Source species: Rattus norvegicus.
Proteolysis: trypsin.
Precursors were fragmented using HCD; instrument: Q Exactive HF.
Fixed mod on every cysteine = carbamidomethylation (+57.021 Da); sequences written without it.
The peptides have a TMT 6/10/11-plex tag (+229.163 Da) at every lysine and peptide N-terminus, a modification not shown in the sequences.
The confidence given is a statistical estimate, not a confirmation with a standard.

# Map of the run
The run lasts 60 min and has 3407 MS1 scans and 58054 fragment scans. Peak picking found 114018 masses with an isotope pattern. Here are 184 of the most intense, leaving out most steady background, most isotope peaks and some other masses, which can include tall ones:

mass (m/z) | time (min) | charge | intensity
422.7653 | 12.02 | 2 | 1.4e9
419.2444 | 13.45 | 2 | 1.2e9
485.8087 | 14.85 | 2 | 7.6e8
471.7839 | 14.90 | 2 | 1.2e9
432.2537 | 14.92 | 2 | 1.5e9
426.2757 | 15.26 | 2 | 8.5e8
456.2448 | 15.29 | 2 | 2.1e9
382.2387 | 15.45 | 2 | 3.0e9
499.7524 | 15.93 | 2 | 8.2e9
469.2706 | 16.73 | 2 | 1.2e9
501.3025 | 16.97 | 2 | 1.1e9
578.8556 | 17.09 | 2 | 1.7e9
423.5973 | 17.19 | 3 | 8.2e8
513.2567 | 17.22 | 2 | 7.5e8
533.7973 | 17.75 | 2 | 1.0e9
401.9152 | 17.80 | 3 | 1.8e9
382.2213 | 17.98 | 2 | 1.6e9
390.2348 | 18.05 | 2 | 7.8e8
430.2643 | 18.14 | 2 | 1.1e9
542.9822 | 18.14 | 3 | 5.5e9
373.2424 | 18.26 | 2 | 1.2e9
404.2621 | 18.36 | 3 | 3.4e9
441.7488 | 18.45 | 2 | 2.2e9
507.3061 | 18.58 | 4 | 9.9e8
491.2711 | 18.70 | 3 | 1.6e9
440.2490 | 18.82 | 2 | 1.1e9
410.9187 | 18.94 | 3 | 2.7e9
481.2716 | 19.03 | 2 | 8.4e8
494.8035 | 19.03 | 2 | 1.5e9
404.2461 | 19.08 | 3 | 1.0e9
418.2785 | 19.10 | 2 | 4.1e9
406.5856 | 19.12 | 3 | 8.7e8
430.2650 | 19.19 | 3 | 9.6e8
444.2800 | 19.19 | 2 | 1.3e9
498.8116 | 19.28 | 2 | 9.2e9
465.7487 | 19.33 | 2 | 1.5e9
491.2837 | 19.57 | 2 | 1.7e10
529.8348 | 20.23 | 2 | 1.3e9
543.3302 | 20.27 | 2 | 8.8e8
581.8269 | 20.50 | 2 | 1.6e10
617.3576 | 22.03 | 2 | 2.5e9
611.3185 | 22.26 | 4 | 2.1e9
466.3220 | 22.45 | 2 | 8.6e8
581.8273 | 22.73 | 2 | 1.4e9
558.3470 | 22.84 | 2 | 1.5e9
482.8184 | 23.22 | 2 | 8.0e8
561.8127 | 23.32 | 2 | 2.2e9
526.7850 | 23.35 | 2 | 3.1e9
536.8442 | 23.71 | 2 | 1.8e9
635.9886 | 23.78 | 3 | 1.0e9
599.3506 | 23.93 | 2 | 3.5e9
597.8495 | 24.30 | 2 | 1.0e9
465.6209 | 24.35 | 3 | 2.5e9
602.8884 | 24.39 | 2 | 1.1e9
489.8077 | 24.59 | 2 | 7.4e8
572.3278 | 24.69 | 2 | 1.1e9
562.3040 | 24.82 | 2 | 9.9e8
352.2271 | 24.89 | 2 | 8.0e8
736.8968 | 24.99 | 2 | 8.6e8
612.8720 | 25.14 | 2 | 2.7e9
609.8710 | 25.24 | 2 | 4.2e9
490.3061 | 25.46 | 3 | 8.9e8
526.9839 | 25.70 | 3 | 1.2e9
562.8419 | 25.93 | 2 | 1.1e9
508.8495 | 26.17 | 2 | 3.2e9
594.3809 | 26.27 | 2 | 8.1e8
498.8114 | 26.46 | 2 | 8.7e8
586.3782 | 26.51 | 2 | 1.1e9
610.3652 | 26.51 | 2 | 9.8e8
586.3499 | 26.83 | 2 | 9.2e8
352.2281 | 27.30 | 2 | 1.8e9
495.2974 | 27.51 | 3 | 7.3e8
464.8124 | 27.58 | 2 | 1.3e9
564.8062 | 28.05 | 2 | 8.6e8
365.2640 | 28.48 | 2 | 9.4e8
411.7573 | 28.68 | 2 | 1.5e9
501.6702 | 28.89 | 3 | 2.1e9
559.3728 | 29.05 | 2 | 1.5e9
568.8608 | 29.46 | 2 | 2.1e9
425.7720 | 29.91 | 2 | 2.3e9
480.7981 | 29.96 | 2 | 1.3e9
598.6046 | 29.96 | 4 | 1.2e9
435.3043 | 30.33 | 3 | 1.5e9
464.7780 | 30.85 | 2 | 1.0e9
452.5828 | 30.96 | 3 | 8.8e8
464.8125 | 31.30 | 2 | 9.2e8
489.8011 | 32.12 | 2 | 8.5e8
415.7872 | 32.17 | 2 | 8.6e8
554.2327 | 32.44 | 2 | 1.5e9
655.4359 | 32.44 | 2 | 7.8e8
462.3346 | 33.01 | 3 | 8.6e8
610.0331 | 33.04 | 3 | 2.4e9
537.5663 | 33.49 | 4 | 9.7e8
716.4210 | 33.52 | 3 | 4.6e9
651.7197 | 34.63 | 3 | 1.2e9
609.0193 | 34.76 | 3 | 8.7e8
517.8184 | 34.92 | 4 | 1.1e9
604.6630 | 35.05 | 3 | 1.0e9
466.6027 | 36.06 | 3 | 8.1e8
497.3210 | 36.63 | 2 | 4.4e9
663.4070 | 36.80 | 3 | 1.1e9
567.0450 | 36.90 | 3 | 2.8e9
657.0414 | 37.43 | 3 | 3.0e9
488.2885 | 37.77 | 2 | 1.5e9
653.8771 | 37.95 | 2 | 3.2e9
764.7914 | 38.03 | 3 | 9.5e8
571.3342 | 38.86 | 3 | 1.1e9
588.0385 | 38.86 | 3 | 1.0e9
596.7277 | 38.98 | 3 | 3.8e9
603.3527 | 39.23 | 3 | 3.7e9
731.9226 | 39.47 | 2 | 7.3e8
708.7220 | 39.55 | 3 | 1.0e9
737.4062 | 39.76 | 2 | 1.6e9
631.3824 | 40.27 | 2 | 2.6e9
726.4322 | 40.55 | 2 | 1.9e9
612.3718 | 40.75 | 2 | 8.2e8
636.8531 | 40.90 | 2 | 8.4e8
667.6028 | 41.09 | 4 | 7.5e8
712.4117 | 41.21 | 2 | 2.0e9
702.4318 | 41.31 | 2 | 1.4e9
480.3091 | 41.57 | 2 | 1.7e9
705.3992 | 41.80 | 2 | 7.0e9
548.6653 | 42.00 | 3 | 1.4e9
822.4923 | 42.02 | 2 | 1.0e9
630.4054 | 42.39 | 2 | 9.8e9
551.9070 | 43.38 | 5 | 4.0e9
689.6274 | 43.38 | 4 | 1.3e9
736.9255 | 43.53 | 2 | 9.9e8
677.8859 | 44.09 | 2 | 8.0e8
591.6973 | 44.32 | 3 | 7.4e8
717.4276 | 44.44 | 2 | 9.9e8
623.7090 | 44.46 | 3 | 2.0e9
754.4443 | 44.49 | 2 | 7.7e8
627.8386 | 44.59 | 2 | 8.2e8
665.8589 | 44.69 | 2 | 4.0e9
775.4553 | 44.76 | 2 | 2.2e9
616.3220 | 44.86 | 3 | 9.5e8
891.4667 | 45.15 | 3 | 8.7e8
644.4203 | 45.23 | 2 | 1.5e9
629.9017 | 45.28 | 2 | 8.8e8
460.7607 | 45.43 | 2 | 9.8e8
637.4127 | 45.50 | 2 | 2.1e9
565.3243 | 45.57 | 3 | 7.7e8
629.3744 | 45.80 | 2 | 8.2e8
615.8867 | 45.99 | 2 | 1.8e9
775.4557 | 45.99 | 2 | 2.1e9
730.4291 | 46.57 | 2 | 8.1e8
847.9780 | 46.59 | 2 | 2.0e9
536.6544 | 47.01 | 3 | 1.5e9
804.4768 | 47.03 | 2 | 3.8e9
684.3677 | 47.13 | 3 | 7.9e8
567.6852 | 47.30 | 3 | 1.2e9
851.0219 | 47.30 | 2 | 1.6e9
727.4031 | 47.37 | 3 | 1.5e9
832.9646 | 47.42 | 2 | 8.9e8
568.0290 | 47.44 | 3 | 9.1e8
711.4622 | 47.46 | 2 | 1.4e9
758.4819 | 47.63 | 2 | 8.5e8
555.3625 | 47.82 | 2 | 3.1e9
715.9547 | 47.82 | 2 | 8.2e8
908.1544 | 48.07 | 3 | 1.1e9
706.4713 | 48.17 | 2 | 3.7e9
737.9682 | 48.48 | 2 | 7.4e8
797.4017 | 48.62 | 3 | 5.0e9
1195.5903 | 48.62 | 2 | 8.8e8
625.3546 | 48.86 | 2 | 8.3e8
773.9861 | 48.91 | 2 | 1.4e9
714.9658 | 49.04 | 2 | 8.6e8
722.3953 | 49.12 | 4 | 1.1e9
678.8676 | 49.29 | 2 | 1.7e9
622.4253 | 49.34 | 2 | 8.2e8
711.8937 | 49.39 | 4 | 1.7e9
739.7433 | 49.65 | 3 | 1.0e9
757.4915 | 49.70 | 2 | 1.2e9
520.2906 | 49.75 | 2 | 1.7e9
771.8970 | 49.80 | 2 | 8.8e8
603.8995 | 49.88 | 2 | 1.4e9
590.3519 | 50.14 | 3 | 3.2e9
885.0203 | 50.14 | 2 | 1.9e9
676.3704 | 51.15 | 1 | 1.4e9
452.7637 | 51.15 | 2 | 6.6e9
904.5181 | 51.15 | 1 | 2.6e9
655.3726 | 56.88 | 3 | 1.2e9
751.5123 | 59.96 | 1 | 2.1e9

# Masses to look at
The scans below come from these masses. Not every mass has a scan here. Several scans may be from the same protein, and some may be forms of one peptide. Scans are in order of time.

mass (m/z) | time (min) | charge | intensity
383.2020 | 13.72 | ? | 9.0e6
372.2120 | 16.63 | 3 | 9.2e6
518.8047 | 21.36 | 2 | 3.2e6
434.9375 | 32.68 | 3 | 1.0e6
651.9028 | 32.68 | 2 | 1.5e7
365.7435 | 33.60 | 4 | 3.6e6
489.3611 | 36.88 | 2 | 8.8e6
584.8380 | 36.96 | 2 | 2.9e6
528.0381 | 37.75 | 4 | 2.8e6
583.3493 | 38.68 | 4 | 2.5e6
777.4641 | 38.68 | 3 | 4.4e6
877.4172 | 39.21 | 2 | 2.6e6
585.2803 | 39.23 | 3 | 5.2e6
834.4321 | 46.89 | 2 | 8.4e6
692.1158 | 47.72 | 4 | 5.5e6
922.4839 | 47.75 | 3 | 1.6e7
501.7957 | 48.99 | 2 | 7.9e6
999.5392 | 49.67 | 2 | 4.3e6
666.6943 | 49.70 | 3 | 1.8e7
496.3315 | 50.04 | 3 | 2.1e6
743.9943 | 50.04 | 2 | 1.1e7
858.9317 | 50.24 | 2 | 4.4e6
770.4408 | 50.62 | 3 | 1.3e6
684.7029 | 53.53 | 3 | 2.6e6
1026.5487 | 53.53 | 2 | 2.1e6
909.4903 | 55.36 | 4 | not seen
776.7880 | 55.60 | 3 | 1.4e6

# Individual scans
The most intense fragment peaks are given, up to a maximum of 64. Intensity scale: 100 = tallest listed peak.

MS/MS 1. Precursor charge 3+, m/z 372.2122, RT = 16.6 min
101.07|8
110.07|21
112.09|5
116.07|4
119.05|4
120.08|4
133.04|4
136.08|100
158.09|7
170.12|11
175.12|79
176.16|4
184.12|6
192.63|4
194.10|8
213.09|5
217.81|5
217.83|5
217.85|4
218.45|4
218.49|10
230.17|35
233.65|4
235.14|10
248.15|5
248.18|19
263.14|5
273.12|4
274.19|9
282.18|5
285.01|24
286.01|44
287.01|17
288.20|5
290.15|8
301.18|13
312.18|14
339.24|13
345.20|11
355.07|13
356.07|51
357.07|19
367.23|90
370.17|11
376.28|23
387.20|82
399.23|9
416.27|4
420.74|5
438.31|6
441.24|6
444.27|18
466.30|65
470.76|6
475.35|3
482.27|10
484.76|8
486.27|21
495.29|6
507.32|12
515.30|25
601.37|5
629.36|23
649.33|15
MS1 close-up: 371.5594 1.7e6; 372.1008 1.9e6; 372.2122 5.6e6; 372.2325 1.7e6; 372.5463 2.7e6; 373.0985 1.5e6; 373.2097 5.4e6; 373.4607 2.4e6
Shortlist:
- HVYVPDR: confident, 99%
Peak identities: imm(H) = 110.07; imm(R-NH3) = 112.09; imm(Y) = 136.08; y1-NH3 = 158.09; y1 = 175.12; b1²⁺ = 184.12; y3²⁺ = 194.10; internal PD = 213.09; whole tag = 230.17; b2²⁺ = 233.65; internal VY-CO = 235.14; internal VY = 263.14; y2-NH3 = 273.12; y2 = 290.15; a1 = 339.24; b1 = 367.23; y3-NH3 = 370.17; y3 = 387.20; a2 = 438.31; b2 = 466.30; b6²⁺ = 470.76; y4 = 486.27; a3 = 601.37; b3 = 629.36; y5 = 649.33

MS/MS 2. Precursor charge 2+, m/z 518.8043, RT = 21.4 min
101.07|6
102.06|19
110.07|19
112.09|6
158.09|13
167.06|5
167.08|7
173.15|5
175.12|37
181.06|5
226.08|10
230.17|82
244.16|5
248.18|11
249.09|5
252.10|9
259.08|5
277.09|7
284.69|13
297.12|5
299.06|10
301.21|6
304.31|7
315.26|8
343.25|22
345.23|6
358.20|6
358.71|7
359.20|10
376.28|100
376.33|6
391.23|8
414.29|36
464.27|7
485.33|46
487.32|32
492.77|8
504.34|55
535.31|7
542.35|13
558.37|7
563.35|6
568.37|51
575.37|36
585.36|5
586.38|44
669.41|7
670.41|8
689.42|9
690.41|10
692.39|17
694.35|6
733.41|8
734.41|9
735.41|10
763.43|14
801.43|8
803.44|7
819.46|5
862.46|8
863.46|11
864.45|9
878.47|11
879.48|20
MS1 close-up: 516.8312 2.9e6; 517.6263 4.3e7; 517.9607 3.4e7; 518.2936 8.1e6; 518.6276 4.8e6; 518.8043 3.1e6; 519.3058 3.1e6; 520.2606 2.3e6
Shortlist:
- AYVEAVR: likely, 65%
- IEYGAVR: unlikely, 20%
More than one sequence is compatible with the scan.
Peak identities (best match): imm(E) = 102.06; imm(R-NH3) = 112.09; y1-NH3 = 158.09; y1 = 175.12; whole tag = 230.17; b1 = 301.21; y3 = 345.23; b2 = 464.27; b4 = 692.39; b5 = 763.43
Apparently also in the isolation window: IAATM(ox)ENAQK, charge 3, m/z 517.63; its peaks: y1 = 376.28; b2 = 414.29; b3 = 485.33; y2 = 504.34; y3 = 575.37; b4 = 586.38; y4 = 689.42

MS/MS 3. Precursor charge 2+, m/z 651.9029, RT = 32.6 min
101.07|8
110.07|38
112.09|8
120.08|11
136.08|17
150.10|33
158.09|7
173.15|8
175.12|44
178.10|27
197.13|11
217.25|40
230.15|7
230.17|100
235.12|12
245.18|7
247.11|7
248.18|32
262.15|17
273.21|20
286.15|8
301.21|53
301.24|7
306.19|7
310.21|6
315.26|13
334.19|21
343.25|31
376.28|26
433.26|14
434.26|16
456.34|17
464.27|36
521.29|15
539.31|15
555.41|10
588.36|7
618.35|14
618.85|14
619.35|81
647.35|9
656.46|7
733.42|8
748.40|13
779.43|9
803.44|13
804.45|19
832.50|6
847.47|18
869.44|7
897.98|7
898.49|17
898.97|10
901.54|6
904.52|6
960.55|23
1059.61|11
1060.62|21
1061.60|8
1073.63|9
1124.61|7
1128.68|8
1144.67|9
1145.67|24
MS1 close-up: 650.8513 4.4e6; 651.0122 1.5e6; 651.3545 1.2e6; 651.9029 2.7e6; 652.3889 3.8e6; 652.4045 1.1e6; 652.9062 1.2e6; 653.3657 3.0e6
Shortlist:
- LIVTGTSVQR: confident, 99%
Peak identities: imm(Q) = 101.07; imm(R-NH3) = 112.09; y1-NH3 = 158.09; y1 = 175.12; whole tag = 230.17; y2-NH3 = 286.15; a1 = 315.26; b1 = 343.25; b2 = 456.34; b3 = 555.41; y6 = 647.35; b4 = 656.46; y7 = 748.40; y8 = 847.47; b7 = 901.54; y9 = 960.55; b9 = 1128.68

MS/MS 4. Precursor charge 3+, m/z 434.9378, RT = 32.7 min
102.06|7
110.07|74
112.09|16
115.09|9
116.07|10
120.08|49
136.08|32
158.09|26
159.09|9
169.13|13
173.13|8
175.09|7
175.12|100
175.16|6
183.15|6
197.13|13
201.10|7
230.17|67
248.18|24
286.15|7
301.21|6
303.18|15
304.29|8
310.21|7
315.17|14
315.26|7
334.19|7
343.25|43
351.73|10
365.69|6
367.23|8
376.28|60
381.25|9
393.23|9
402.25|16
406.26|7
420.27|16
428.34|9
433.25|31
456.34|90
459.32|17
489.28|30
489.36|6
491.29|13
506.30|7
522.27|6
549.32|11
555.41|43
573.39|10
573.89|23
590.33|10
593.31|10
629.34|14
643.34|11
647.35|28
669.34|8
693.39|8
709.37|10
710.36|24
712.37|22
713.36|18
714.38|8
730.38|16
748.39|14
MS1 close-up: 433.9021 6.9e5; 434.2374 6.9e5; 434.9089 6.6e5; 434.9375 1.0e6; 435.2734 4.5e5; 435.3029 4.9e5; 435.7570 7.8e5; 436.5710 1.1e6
Same neutral mass as scan 3, at another charge and at about the same time. Recurring here: scan 3's b1, b2, b3, y1, y6 and y7.
Shortlist:
- LIVTGTSVQR: confident, 99%
Peak identities: imm(R-NH3) = 112.09; y1-NH3 = 158.09; y1 = 175.12; whole tag = 230.17; y2-NH3 = 286.15; y2 = 303.18; y6-H2O²⁺ = 315.17; a1 = 315.26; b1 = 343.25; y7-H2O²⁺ = 365.69; y3 = 402.25; a2 = 428.34; b2 = 456.34; y4 = 489.28; b3 = 555.41; y5 = 590.33; y6-H2O = 629.34; y6 = 647.35; y7-H2O = 730.38; y7 = 748.39

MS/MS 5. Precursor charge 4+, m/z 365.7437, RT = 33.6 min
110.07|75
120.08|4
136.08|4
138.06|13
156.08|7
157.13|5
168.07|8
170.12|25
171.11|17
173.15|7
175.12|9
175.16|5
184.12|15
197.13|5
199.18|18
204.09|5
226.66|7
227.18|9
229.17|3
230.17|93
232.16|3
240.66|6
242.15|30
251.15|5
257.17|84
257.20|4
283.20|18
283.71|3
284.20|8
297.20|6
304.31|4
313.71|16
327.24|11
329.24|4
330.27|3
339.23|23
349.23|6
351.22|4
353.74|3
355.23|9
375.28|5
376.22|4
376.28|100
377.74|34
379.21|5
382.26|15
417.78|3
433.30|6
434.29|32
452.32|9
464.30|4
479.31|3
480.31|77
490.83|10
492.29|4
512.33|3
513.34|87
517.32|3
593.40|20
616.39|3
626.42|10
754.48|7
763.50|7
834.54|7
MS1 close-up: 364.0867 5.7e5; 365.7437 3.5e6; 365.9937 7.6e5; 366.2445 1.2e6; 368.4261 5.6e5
Shortlist:
- HLLLGAIHK: confident, 99%
Peak identities: imm(H) = 110.07; internal LG = 171.11; b1²⁺ = 184.12; internal LL-CO = 199.18; internal LL = 227.18; whole tag = 230.17; b2²⁺ = 240.66; internal LGA = 242.15; internal IH = 251.15; y2²⁺ = 257.17; internal LLG = 284.20; b3²⁺ = 297.20; y3²⁺ = 313.71; a1 = 339.23; y4²⁺ = 349.23; b4²⁺ = 353.74; internal LLGA = 355.23; y1 = 376.28; y5²⁺ = 377.74; internal GAIH = 379.21; b5²⁺ = 382.26; b6²⁺ = 417.78; y6²⁺ = 434.29; a2 = 452.32; b2 = 480.31; y7²⁺ = 490.83; y2 = 513.34; b3 = 593.40; y3 = 626.42; y5 = 754.48; b5 = 763.50; b6 = 834.54

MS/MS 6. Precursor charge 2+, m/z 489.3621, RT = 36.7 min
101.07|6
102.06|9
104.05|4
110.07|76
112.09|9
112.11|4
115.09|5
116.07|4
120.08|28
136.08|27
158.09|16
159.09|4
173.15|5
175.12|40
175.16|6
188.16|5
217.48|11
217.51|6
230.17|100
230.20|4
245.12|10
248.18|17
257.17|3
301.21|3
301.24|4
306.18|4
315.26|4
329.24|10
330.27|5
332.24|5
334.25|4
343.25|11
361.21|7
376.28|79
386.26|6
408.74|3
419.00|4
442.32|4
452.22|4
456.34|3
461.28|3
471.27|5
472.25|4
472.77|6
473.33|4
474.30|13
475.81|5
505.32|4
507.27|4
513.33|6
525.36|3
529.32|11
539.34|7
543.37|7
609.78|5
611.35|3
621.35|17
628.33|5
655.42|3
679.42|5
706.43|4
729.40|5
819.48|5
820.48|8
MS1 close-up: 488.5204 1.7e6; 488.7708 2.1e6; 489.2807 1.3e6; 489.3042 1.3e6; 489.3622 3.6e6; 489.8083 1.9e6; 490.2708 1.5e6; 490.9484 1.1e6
Shortlist: not identified

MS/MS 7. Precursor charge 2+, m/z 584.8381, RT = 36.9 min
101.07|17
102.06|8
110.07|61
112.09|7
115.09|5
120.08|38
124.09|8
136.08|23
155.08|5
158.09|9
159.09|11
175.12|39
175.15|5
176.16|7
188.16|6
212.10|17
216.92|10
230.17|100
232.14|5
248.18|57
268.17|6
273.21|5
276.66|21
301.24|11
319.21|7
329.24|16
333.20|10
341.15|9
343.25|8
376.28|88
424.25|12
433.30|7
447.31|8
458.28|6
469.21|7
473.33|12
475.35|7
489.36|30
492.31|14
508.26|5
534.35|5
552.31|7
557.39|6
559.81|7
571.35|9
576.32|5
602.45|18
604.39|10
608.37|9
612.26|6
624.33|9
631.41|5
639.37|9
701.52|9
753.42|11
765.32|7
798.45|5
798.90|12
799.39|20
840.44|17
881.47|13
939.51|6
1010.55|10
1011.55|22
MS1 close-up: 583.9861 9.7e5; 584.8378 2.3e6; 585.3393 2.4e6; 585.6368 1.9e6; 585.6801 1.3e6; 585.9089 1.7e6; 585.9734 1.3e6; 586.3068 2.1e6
Shortlist:
- VYFNQLR: confident, 99%
Peak identities: imm(Q) = 101.07; imm(R-NH3) = 112.09; imm(F) = 120.08; imm(Y) = 136.08; y1-NH3 = 158.09; y1 = 175.12; whole tag = 230.17; a1 = 301.24; b1 = 329.24; b2 = 492.31; b3 = 639.37; b4 = 753.42; y6 = 840.44; b5 = 881.47

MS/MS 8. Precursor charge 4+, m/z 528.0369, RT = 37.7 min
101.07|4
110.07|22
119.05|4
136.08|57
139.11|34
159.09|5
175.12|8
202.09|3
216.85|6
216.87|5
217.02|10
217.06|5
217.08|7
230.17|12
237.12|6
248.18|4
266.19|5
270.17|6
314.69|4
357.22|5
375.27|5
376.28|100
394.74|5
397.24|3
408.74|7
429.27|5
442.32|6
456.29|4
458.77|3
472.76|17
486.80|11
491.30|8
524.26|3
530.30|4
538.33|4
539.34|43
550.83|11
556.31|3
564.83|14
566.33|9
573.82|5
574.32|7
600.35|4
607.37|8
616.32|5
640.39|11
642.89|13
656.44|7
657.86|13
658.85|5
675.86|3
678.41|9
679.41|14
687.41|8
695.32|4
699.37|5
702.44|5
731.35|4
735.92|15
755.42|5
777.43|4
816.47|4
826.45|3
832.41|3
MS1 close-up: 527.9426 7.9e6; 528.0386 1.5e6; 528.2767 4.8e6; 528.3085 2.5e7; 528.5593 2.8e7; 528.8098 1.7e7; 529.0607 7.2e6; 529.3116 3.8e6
Shortlist:
- IALEHPMLTDMHDK: probable, 90%
Peak identities: imm(H) = 110.07; whole tag = 230.17; y3²⁺ = 314.69; y1 = 376.28; b5²⁺ = 397.24; y2 = 491.30; b10²⁺ = 675.86

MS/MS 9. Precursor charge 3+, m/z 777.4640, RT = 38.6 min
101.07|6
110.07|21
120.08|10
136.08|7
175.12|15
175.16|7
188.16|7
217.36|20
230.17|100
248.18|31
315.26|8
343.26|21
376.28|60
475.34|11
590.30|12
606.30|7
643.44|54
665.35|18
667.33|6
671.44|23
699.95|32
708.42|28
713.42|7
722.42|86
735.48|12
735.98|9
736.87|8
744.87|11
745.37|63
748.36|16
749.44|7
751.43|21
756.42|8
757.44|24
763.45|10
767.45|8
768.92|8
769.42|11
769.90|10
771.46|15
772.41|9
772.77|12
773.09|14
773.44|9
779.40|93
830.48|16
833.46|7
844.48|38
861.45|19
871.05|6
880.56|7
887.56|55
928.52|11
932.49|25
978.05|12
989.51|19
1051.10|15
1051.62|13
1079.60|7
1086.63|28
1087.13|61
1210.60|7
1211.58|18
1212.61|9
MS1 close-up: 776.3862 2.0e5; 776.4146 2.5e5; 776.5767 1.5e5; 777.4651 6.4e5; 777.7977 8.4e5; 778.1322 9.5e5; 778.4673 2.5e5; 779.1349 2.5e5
Shortlist:
- GSSETGLAGPKPFPAVK: confident, 99%
Peak identities: imm(F) = 120.08; whole tag = 230.17; y1 = 376.28; y2 = 475.34; b4 = 590.30; y4 = 643.44; y8²⁺ = 671.44; y9²⁺ = 699.95; b11-H2O²⁺ = 713.42; b11²⁺ = 722.42; b6 = 748.36; p-H2O³⁺ = 771.46; a7 = 833.46; b13²⁺ = 844.48; b7 = 861.45; y13²⁺ = 871.05; y6 = 887.56; b15²⁺ = 928.52; b8 = 932.49; b16²⁺ = 978.05; b9 = 989.51

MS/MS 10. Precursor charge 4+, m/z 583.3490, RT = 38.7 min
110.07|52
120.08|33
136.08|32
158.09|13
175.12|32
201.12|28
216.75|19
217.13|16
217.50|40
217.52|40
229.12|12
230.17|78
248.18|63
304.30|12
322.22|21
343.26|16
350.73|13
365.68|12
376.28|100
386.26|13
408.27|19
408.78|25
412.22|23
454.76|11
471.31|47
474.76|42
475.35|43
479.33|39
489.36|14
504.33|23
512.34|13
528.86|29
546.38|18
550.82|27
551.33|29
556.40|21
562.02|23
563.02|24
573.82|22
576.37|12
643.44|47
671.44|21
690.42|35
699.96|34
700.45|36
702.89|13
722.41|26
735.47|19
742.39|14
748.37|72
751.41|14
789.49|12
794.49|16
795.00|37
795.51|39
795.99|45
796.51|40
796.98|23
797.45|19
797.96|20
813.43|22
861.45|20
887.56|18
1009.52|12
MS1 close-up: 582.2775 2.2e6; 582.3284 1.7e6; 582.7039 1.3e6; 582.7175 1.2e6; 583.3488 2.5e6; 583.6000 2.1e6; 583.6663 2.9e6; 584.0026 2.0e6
Same neutral mass as scan 9, at another charge and at about the same time. Recurring here: that scan's b7, b11²⁺, y1, y2, y4, y6, y8²⁺ and y9²⁺.
Shortlist:
- GSSETGLAGPKPFPAVK: confident, 99%
Peak identities: imm(F) = 120.08; whole tag = 230.17; y4²⁺ = 322.22; y1 = 376.28; y2 = 475.35; internal GPK = 512.34; y3 = 546.38; y4 = 643.44; y8²⁺ = 671.44; y9²⁺ = 699.96; y9²⁺ iso1 = 700.45; b11²⁺ = 722.41; y10²⁺ = 735.47; b6 = 748.37; b7 = 861.45; y6 = 887.56

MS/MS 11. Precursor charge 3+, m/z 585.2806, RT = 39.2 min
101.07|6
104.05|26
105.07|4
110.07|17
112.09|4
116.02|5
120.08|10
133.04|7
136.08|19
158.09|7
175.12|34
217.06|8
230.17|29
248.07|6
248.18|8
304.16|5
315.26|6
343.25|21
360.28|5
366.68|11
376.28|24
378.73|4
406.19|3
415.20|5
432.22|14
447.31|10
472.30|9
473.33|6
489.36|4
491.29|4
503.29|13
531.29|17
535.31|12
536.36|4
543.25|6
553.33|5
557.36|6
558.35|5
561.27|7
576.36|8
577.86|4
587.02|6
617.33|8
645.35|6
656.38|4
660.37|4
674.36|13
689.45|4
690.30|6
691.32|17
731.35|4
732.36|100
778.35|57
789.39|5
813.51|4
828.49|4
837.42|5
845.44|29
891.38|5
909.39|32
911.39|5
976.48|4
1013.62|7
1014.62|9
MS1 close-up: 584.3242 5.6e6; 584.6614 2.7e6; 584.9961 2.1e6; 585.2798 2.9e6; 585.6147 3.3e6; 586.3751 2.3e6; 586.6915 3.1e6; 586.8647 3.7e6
Shortlist:
- LCNDLMSCVQER: confident, 99%
Peak identities: imm(Q) = 101.07; imm(M) = 104.05; imm(R-NH3) = 112.09; imm(C(cam)) = 133.04; y1-NH3 = 158.09; y1 = 175.12; whole tag = 230.17; internal SC = 248.07; y2 = 304.16; a1 = 315.26; b1 = 343.25; y3-NH3 = 415.20; y3 = 432.22; b2 = 503.29; y4 = 531.29; b3 = 617.33; y5 = 691.32; b4 = 732.36; y6 = 778.35; b5 = 845.44; y7-H2O = 891.38; y7 = 909.39; b6 = 976.48

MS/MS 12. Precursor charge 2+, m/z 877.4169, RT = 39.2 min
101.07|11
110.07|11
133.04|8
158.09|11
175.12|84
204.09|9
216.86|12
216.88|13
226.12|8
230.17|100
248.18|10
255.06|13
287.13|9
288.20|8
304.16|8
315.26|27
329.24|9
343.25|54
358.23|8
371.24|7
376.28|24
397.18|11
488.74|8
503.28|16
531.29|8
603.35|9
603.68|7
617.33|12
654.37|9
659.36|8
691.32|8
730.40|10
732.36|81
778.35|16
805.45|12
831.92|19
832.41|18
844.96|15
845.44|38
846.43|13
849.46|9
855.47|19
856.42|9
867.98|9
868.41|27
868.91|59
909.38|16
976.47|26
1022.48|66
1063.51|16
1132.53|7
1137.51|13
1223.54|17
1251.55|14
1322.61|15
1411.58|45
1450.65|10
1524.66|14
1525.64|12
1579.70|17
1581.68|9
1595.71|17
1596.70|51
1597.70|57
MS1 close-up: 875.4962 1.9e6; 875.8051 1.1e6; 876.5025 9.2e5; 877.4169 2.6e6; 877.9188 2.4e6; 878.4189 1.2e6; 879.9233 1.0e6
Same neutral mass as scan 11, at another charge and at about the same time. The peaks in common include that scan's b5, b6, y1, y2, y4, y5, y6 and y7.
Shortlist:
- LCNDLMSCVQER: confident, 99%
Peak identities: imm(Q) = 101.07; imm(C(cam)) = 133.04; y1-NH3 = 158.09; y1 = 175.12; whole tag = 230.17; y2-NH3 = 287.13; y2 = 304.16; a1 = 315.26; b1 = 343.25; b2 = 503.28; y4 = 531.29; b3 = 617.33; y5 = 691.32; b4 = 732.36; y6 = 778.35; b5 = 845.44; p-H2O²⁺ = 868.41; p-NH3²⁺ = 868.91; y7 = 909.38; b6 = 976.47; y8 = 1022.48; b7 = 1063.51; y9 = 1137.51; b8 = 1223.54; y10 = 1251.55; b9 = 1322.61; y11 = 1411.58; b10 = 1450.65; b11 = 1579.70

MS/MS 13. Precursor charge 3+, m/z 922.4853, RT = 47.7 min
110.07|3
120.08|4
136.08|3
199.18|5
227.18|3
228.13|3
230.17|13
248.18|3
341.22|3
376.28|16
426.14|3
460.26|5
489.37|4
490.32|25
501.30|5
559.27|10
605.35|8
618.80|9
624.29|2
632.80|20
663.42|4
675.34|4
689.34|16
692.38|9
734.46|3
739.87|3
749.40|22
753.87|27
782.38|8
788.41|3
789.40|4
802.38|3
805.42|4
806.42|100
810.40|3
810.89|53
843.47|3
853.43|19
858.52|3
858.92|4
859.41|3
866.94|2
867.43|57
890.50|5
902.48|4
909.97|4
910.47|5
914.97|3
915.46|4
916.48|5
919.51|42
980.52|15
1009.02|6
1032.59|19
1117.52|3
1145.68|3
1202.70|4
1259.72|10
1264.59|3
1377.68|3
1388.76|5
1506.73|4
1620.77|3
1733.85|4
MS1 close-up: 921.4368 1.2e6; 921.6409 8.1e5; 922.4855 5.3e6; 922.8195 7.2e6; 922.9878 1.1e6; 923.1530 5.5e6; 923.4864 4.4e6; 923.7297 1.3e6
Shortlist:
- RDENVCNFLEGGLLIGGSDNK: confident, 99%
Peak identities: imm(F) = 120.08; internal LL-CO = 199.18; internal LL = 227.18; internal GGL = 228.13; whole tag = 230.17; internal GGLL = 341.22; y1 = 376.28; y7²⁺ = 460.26; y2 = 490.32; b2 = 501.30; b7²⁺ = 559.27; y3 = 605.35; b8-NH3²⁺ = 624.29; b8²⁺ = 632.80; b9²⁺ = 689.34; y4 = 692.38; y5 = 749.40; b10²⁺ = 753.87; b11²⁺ = 782.38; y6-H2O = 788.41; y6-NH3 = 789.40; b12-NH3²⁺ = 802.38; y6 = 806.42; b12²⁺ = 810.89; b13-NH3²⁺ = 858.92; b13²⁺ = 867.43; y7-NH3 = 902.48; b14-H2O²⁺ = 914.97; b14-NH3²⁺ = 915.46; p-H2O³⁺ = 916.48; y7 = 919.51; b15²⁺ = 980.52; b16²⁺ = 1009.02; y8 = 1032.59; b7 = 1117.52; y9 = 1145.68; y10 = 1202.70; y11 = 1259.72; b8 = 1264.59; b9 = 1377.68; y12 = 1388.76; b10 = 1506.73; b12 = 1620.77; b13 = 1733.85

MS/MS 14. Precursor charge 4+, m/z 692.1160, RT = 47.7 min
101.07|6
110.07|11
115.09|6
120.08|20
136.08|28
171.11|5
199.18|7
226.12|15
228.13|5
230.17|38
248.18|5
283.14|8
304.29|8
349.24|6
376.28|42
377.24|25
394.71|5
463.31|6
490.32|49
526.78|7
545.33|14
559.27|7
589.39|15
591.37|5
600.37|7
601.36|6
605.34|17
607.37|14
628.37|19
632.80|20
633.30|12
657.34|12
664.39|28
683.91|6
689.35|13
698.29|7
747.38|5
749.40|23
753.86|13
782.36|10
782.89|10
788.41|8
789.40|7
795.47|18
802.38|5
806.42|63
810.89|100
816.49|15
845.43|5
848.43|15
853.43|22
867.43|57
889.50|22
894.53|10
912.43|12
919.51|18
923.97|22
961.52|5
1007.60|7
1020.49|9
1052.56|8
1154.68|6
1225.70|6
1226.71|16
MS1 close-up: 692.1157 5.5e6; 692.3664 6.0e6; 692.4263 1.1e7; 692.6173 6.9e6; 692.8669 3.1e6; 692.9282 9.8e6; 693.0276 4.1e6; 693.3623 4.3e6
Same neutral mass as scan 13, at another charge and at about the same time. Shared peaks include scan 13's b12²⁺, b13²⁺, y1, y2, y3, y5, y6 and y7.
Shortlist:
- RDENVCNFLEGGLLIGGSDNK: confident, 99%
Peak identities: imm(F) = 120.08; internal GL = 171.11; internal GGL = 228.13; whole tag = 230.17; y1 = 376.28; y6-H2O²⁺ = 394.71; y2 = 490.32; b7²⁺ = 559.27; y3 = 605.34; b8²⁺ = 632.80; b9²⁺ = 689.35; y5 = 749.40; b10²⁺ = 753.86; y6-H2O = 788.41; y6-NH3 = 789.40; b12-NH3²⁺ = 802.38; y6 = 806.42; b12²⁺ = 810.89; b13²⁺ = 867.43; y7 = 919.51; b14²⁺ = 923.97

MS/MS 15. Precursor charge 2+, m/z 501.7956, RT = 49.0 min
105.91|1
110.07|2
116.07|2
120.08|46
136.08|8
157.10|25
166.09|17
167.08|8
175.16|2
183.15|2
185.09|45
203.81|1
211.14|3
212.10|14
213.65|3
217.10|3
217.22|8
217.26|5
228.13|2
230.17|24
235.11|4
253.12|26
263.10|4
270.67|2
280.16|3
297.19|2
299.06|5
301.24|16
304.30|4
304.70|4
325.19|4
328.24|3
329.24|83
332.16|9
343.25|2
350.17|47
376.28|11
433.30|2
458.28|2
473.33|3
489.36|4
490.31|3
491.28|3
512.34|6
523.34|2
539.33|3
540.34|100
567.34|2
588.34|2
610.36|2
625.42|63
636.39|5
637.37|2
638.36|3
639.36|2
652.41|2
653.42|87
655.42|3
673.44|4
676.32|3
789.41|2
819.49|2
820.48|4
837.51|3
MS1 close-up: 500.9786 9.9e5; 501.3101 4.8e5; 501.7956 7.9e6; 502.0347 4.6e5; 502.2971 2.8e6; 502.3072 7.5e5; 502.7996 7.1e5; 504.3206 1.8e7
Shortlist:
- VPNLPSF: probable, 95%
Peak identities: imm(F) = 120.08; internal PS-CO = 157.10; y1 = 166.09; internal PS-H2O = 167.08; internal LP-CO = 183.15; internal PS = 185.09; internal LP = 211.14; internal PN = 212.10; internal NL = 228.13; whole tag = 230.17; y2-H2O = 235.11; y2 = 253.12; a1 = 301.24; internal PNL = 325.19; b1 = 329.24; y3-H2O = 332.16; y3 = 350.17; a3 = 512.34; b3 = 540.34; a4 = 625.42; b4-NH3 = 636.39; b4 = 653.42; b6-H2O = 819.49; b6-NH3 = 820.48; b6 = 837.51

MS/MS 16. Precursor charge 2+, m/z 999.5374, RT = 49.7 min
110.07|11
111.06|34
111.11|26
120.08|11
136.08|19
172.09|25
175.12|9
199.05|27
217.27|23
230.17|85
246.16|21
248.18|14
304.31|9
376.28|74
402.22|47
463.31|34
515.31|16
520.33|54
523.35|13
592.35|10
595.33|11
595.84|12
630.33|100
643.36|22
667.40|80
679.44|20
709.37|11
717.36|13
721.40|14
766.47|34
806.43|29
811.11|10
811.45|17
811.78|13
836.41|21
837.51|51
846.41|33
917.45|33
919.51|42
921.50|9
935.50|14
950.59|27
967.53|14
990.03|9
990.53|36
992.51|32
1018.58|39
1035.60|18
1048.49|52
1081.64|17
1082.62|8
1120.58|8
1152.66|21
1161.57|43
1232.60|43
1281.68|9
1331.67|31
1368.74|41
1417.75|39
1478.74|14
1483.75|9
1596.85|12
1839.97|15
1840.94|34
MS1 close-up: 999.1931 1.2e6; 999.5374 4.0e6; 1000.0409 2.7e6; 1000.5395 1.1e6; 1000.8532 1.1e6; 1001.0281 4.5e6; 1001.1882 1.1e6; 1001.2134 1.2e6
Shortlist:
- GDLDSEAMIAVFGSK: confident, 99%
Peak identities: imm(F) = 120.08; whole tag = 230.17; y1 = 376.28; b2 = 402.22; y2 = 463.31; b3 = 515.31; y3 = 520.33; b4 = 630.33; y4 = 667.40; b5 = 717.36; y5 = 766.47; y6 = 837.51; b6 = 846.41; b7 = 917.45; y7 = 950.59; p-H2O²⁺ = 990.53; b8 = 1048.49; y8 = 1081.64; y9 = 1152.66; b9 = 1161.57; b10 = 1232.60; b11 = 1331.67; y11 = 1368.74; b12 = 1478.74; y12 = 1483.75; y13 = 1596.85

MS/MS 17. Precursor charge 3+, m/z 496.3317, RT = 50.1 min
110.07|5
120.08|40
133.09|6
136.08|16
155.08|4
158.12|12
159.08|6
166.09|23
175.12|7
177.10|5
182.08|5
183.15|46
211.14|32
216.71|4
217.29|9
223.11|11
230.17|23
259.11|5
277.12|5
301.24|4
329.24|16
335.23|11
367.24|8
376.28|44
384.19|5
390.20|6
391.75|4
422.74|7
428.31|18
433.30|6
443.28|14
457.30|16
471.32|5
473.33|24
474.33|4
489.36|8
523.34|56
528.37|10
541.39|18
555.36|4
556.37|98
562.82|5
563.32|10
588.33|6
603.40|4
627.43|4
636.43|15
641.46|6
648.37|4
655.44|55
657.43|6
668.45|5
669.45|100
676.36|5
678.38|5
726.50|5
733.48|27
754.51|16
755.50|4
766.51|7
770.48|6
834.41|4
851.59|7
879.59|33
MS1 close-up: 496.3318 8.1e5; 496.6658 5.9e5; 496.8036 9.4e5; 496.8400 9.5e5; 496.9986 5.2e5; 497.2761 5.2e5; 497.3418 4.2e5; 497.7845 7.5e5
Shortlist:
- VVINVPIFK: confident, 99%
Peak identities: imm(F) = 120.08; whole tag = 230.17; a1 = 301.24; b1 = 329.24; y4²⁺ = 367.24; y1 = 376.28; b2 = 428.31; y2 = 523.34; b3 = 541.39; y3 = 636.43; b4 = 655.44; a5 = 726.50; y4 = 733.48; b5 = 754.51

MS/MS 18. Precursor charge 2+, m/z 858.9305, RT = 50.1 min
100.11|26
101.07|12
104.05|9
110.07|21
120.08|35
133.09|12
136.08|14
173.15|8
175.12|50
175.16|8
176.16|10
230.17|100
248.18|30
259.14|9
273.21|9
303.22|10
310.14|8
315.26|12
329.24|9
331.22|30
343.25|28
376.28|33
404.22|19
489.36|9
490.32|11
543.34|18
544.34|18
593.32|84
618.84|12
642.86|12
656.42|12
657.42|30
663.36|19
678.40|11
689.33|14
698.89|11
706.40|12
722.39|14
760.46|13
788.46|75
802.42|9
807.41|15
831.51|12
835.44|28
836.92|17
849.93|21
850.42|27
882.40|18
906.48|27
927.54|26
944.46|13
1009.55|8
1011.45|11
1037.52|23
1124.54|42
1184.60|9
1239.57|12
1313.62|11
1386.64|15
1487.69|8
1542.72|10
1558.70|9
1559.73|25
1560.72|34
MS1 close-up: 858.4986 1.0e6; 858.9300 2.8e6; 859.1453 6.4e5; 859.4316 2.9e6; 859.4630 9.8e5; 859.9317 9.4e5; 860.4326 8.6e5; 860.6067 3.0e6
Shortlist:
- TFDLEAMFEQTR: confident, 99%
Peak identities: imm(Q) = 101.07; imm(M) = 104.05; imm(F) = 120.08; y1 = 175.12; whole tag = 230.17; y2-NH3 = 259.14; a1 = 303.22; b1 = 331.22; y3 = 404.22; b3 = 593.32; b4 = 706.40; b5 = 835.44; p-H2O²⁺ = 849.93; p-NH3²⁺ = 850.42; y7 = 882.40; b6 = 906.48; y8 = 1011.45; b7 = 1037.52; y9 = 1124.54; b8 = 1184.60; y10 = 1239.57; b9 = 1313.62; y11 = 1386.64; b11 = 1542.72

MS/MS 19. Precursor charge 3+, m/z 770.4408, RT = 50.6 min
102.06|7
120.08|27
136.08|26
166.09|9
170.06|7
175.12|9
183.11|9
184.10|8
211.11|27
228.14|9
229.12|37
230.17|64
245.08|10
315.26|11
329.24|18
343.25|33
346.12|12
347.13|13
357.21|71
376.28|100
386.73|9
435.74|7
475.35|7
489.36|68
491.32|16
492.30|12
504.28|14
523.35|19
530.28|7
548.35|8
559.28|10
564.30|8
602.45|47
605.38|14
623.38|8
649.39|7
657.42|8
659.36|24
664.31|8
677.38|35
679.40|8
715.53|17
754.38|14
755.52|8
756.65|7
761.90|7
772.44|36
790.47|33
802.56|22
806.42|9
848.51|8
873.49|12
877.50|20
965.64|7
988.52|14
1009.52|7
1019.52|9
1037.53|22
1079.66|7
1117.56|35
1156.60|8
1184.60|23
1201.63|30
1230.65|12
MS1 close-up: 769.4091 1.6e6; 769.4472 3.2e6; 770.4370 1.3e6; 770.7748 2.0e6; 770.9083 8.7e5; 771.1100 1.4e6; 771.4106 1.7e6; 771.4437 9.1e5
Shortlist:
- QDSVITDEINYSLILK: confident, 99%
Peak identities: imm(E) = 102.06; imm(Y) = 136.08; whole tag = 230.17; internal TDE = 346.12; y1 = 376.28; y2 = 489.36; y3 = 602.45; b4 = 659.36; y4 = 715.53; b5 = 772.44; y5 = 802.56; b6 = 873.49; b7 = 988.52; y7 = 1079.66; b8 = 1117.56; b9 = 1230.65

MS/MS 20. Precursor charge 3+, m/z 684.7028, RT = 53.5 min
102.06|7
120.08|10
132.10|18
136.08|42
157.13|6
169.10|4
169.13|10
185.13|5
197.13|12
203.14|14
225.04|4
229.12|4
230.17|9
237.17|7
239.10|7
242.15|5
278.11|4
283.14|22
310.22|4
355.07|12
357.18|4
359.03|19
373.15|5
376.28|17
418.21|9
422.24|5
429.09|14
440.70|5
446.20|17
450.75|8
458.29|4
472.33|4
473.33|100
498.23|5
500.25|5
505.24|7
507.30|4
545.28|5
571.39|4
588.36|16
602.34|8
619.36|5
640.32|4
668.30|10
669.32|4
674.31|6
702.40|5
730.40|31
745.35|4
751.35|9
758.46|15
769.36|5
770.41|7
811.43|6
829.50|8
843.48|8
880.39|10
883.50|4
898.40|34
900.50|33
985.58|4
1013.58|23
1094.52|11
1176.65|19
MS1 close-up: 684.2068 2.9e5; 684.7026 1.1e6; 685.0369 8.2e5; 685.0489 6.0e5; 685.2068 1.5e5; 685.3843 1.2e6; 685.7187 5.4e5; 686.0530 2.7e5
Shortlist:
- LDSGQLGLYPANYVEAI: confident, 99%
Peak identities: imm(E) = 102.06; y1 = 132.10; imm(Y) = 136.08; y2-H2O = 185.13; y2 = 203.14; whole tag = 230.17; internal PAN = 283.14; internal YPAN = 446.20; b2 = 458.29; internal PANYV = 545.28; b4 = 602.34; a5 = 702.40; b5 = 730.40; b6 = 843.48; b7 = 900.50; b8 = 1013.58; b9 = 1176.65

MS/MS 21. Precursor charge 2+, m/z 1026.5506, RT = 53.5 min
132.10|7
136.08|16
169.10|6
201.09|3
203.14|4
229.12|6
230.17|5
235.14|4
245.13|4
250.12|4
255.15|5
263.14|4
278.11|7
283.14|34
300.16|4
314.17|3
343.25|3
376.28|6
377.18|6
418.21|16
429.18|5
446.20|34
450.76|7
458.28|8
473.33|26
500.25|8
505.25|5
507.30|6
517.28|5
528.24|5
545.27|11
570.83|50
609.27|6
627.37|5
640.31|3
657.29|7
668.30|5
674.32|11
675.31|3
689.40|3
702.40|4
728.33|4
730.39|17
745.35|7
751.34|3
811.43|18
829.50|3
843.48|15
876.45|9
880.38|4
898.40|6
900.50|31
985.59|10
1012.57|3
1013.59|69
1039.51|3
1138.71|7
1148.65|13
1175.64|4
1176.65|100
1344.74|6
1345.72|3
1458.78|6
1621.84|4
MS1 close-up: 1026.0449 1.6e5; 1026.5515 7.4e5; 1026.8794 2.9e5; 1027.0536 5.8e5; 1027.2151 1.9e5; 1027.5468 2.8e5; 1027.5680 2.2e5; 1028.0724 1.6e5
The same neutral mass as scan 20, in a different charge state and at about the same time. The peaks in common include that scan's b2, b5, b6, b7, b8, b9, y1 and y2.
Shortlist:
- LDSGQLGLYPANYVEAI: confident, 99%
Peak identities: y1 = 132.10; imm(Y) = 136.08; internal PA = 169.10; internal EA = 201.09; y2 = 203.14; internal VE = 229.12; whole tag = 230.17; internal YV-CO = 235.14; internal NY-CO = 250.12; internal YV = 263.14; internal NY = 278.11; internal PAN = 283.14; internal VEA = 300.16; y3-H2O = 314.17; b1 = 343.25; internal NYV = 377.18; internal YPAN = 446.20; b2 = 458.28; internal PANYV = 545.27; internal PANYVE = 674.32; a5 = 702.40; b5 = 730.39; b6 = 843.48; y8 = 876.45; b7 = 900.50; a8 = 985.59; b8 = 1013.59; y9 = 1039.51; a9 = 1148.65; b9 = 1176.65; b11 = 1344.74; b12 = 1458.78; b13 = 1621.84

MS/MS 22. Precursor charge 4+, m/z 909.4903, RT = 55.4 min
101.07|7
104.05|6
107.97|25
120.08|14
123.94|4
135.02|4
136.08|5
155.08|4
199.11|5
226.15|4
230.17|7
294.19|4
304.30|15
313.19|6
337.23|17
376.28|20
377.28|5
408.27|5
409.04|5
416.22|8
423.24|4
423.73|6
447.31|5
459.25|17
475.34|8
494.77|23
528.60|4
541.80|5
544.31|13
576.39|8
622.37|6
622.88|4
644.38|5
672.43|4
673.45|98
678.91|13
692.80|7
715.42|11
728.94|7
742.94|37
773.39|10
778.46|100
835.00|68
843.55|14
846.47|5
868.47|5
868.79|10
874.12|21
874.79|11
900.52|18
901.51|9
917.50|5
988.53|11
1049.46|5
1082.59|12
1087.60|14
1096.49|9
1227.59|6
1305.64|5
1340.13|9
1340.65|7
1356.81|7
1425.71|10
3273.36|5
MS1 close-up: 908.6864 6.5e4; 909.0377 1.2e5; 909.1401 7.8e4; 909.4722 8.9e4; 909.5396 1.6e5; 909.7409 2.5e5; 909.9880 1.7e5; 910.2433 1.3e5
Shortlist:
- TAIEAMAAVFGGTQSLHTNSFDEALGLPTVK: probable, 90%
Peak identities: imm(Q) = 101.07; imm(M) = 104.05; imm(F) = 120.08; whole tag = 230.17; y4²⁺ = 337.23; y1 = 376.28; y2 = 475.34; y3 = 576.39; b4 = 644.38; y4 = 673.45; b5 = 715.42; y6 = 843.55; b6 = 846.47; b7 = 917.50; b8 = 988.53; b9 = 1087.60; b24²⁺ = 1340.13

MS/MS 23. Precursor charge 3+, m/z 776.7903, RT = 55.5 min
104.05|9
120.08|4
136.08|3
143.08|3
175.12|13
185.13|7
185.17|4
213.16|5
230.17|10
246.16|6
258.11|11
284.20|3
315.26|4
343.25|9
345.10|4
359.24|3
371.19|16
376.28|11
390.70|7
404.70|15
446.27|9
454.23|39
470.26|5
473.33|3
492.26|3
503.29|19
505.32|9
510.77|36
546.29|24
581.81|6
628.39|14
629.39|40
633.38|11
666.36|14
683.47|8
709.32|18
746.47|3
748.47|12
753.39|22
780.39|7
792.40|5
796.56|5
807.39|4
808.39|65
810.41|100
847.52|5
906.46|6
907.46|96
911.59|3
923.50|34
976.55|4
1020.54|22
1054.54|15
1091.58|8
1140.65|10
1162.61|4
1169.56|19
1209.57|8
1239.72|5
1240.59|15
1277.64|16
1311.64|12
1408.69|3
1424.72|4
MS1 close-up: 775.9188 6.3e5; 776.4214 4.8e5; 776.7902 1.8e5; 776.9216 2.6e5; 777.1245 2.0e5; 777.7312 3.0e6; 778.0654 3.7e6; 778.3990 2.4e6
Shortlist:
- VQLLLN(deam)GGDVLETLQEK: probable, 90%
Peak identities: whole tag = 230.17; y1 = 376.28; y2 = 505.32; y3 = 633.38; b4 = 683.47; y4 = 746.47; b5 = 796.56; y5 = 847.52; b6 = 911.59; y6 = 976.55; b9 = 1140.65; b10 = 1239.72

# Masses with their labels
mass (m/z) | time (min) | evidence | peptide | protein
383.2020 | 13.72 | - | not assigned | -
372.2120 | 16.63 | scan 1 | HVYVPDR | Plekha5
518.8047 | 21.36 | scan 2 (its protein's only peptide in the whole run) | AYVEAVR (uncertain) | Bbs4, if the peptide is right (rests on one peptide)
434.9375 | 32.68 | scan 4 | LIVTGTSVQR | Wdr70
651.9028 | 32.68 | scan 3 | LIVTGTSVQR | Wdr70
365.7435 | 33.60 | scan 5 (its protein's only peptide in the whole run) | HLLLGAIHK | Ttc39c (rests on one peptide)
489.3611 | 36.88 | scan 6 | not assigned | -
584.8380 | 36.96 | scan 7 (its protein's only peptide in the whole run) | VYFNQLR | Sema4c (rests on one peptide)
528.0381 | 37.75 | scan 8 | IALEHPMLTDMHDK | Mkln1
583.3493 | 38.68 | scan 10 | GSSETGLAGPKPFPAVK | Plekha5
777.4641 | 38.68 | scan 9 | GSSETGLAGPKPFPAVK | Plekha5
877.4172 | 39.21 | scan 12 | LCNDLMSCVQER | Pacsin1
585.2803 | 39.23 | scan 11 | LCNDLMSCVQER | Pacsin1
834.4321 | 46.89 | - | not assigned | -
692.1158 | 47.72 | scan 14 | RDENVCNFLEGGLLIGGSDNK | Ap3s1
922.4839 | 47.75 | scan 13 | RDENVCNFLEGGLLIGGSDNK | Ap3s1
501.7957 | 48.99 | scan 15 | VPNLPSF | Ap3s1
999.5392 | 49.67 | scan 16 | GDLDSEAMIAVFGSK | Wdr6
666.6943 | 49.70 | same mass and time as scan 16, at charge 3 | GDLDSEAMIAVFGSK | Wdr6
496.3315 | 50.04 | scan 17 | VVINVPIFK | Gclc
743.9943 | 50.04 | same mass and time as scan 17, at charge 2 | VVINVPIFK | Gclc
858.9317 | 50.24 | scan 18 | TFDLEAMFEQTR | Wdr70
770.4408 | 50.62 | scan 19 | QDSVITDEINYSLILK | Gclc
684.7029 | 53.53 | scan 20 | LDSGQLGLYPANYVEAI | Pacsin1
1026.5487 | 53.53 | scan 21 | LDSGQLGLYPANYVEAI | Pacsin1
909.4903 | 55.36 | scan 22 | TAIEAMAAVFGGTQSLHTNSFDEALGLPTVK | Mmut
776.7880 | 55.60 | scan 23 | VQLLLN(deam)GGDVLETLQEK | Gclc

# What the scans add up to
- Scans 1, 9 and 10: 2 peptides of Pleckstrin homology domain containing A5 (Plekha5, E9PTG5). These scans cover residues 594-600 and 883-899 of its 1281 residues.
- Scans 3, 4 and 18: 2 peptides of WD repeat-containing protein 70 (Wdr70, Q5EB92). These scans cover residues 36-47 and 438-447 of its 655 residues.
- Scans 11, 12, 20 and 21: 2 peptides of Protein kinase C and casein kinase substrate in neurons protein 1 (Pacsin1, Q9Z0W5). These scans cover residues 35-46 and 425-441 of its 441 residues.
- Scans 13, 14 and 15: 2 peptides of Adaptor related protein complex 3 subunit sigma 1 (Ap3s1, G3V9Y9). These scans cover residues 42-62 and 202-208 of its 209 residues.
- Scans 17, 19 and 23: 3 peptides of Glutamate--cysteine ligase catalytic subunit (Gclc, P19468). These scans cover residues 65-81, 201-209 and 589-604 of its 637 residues.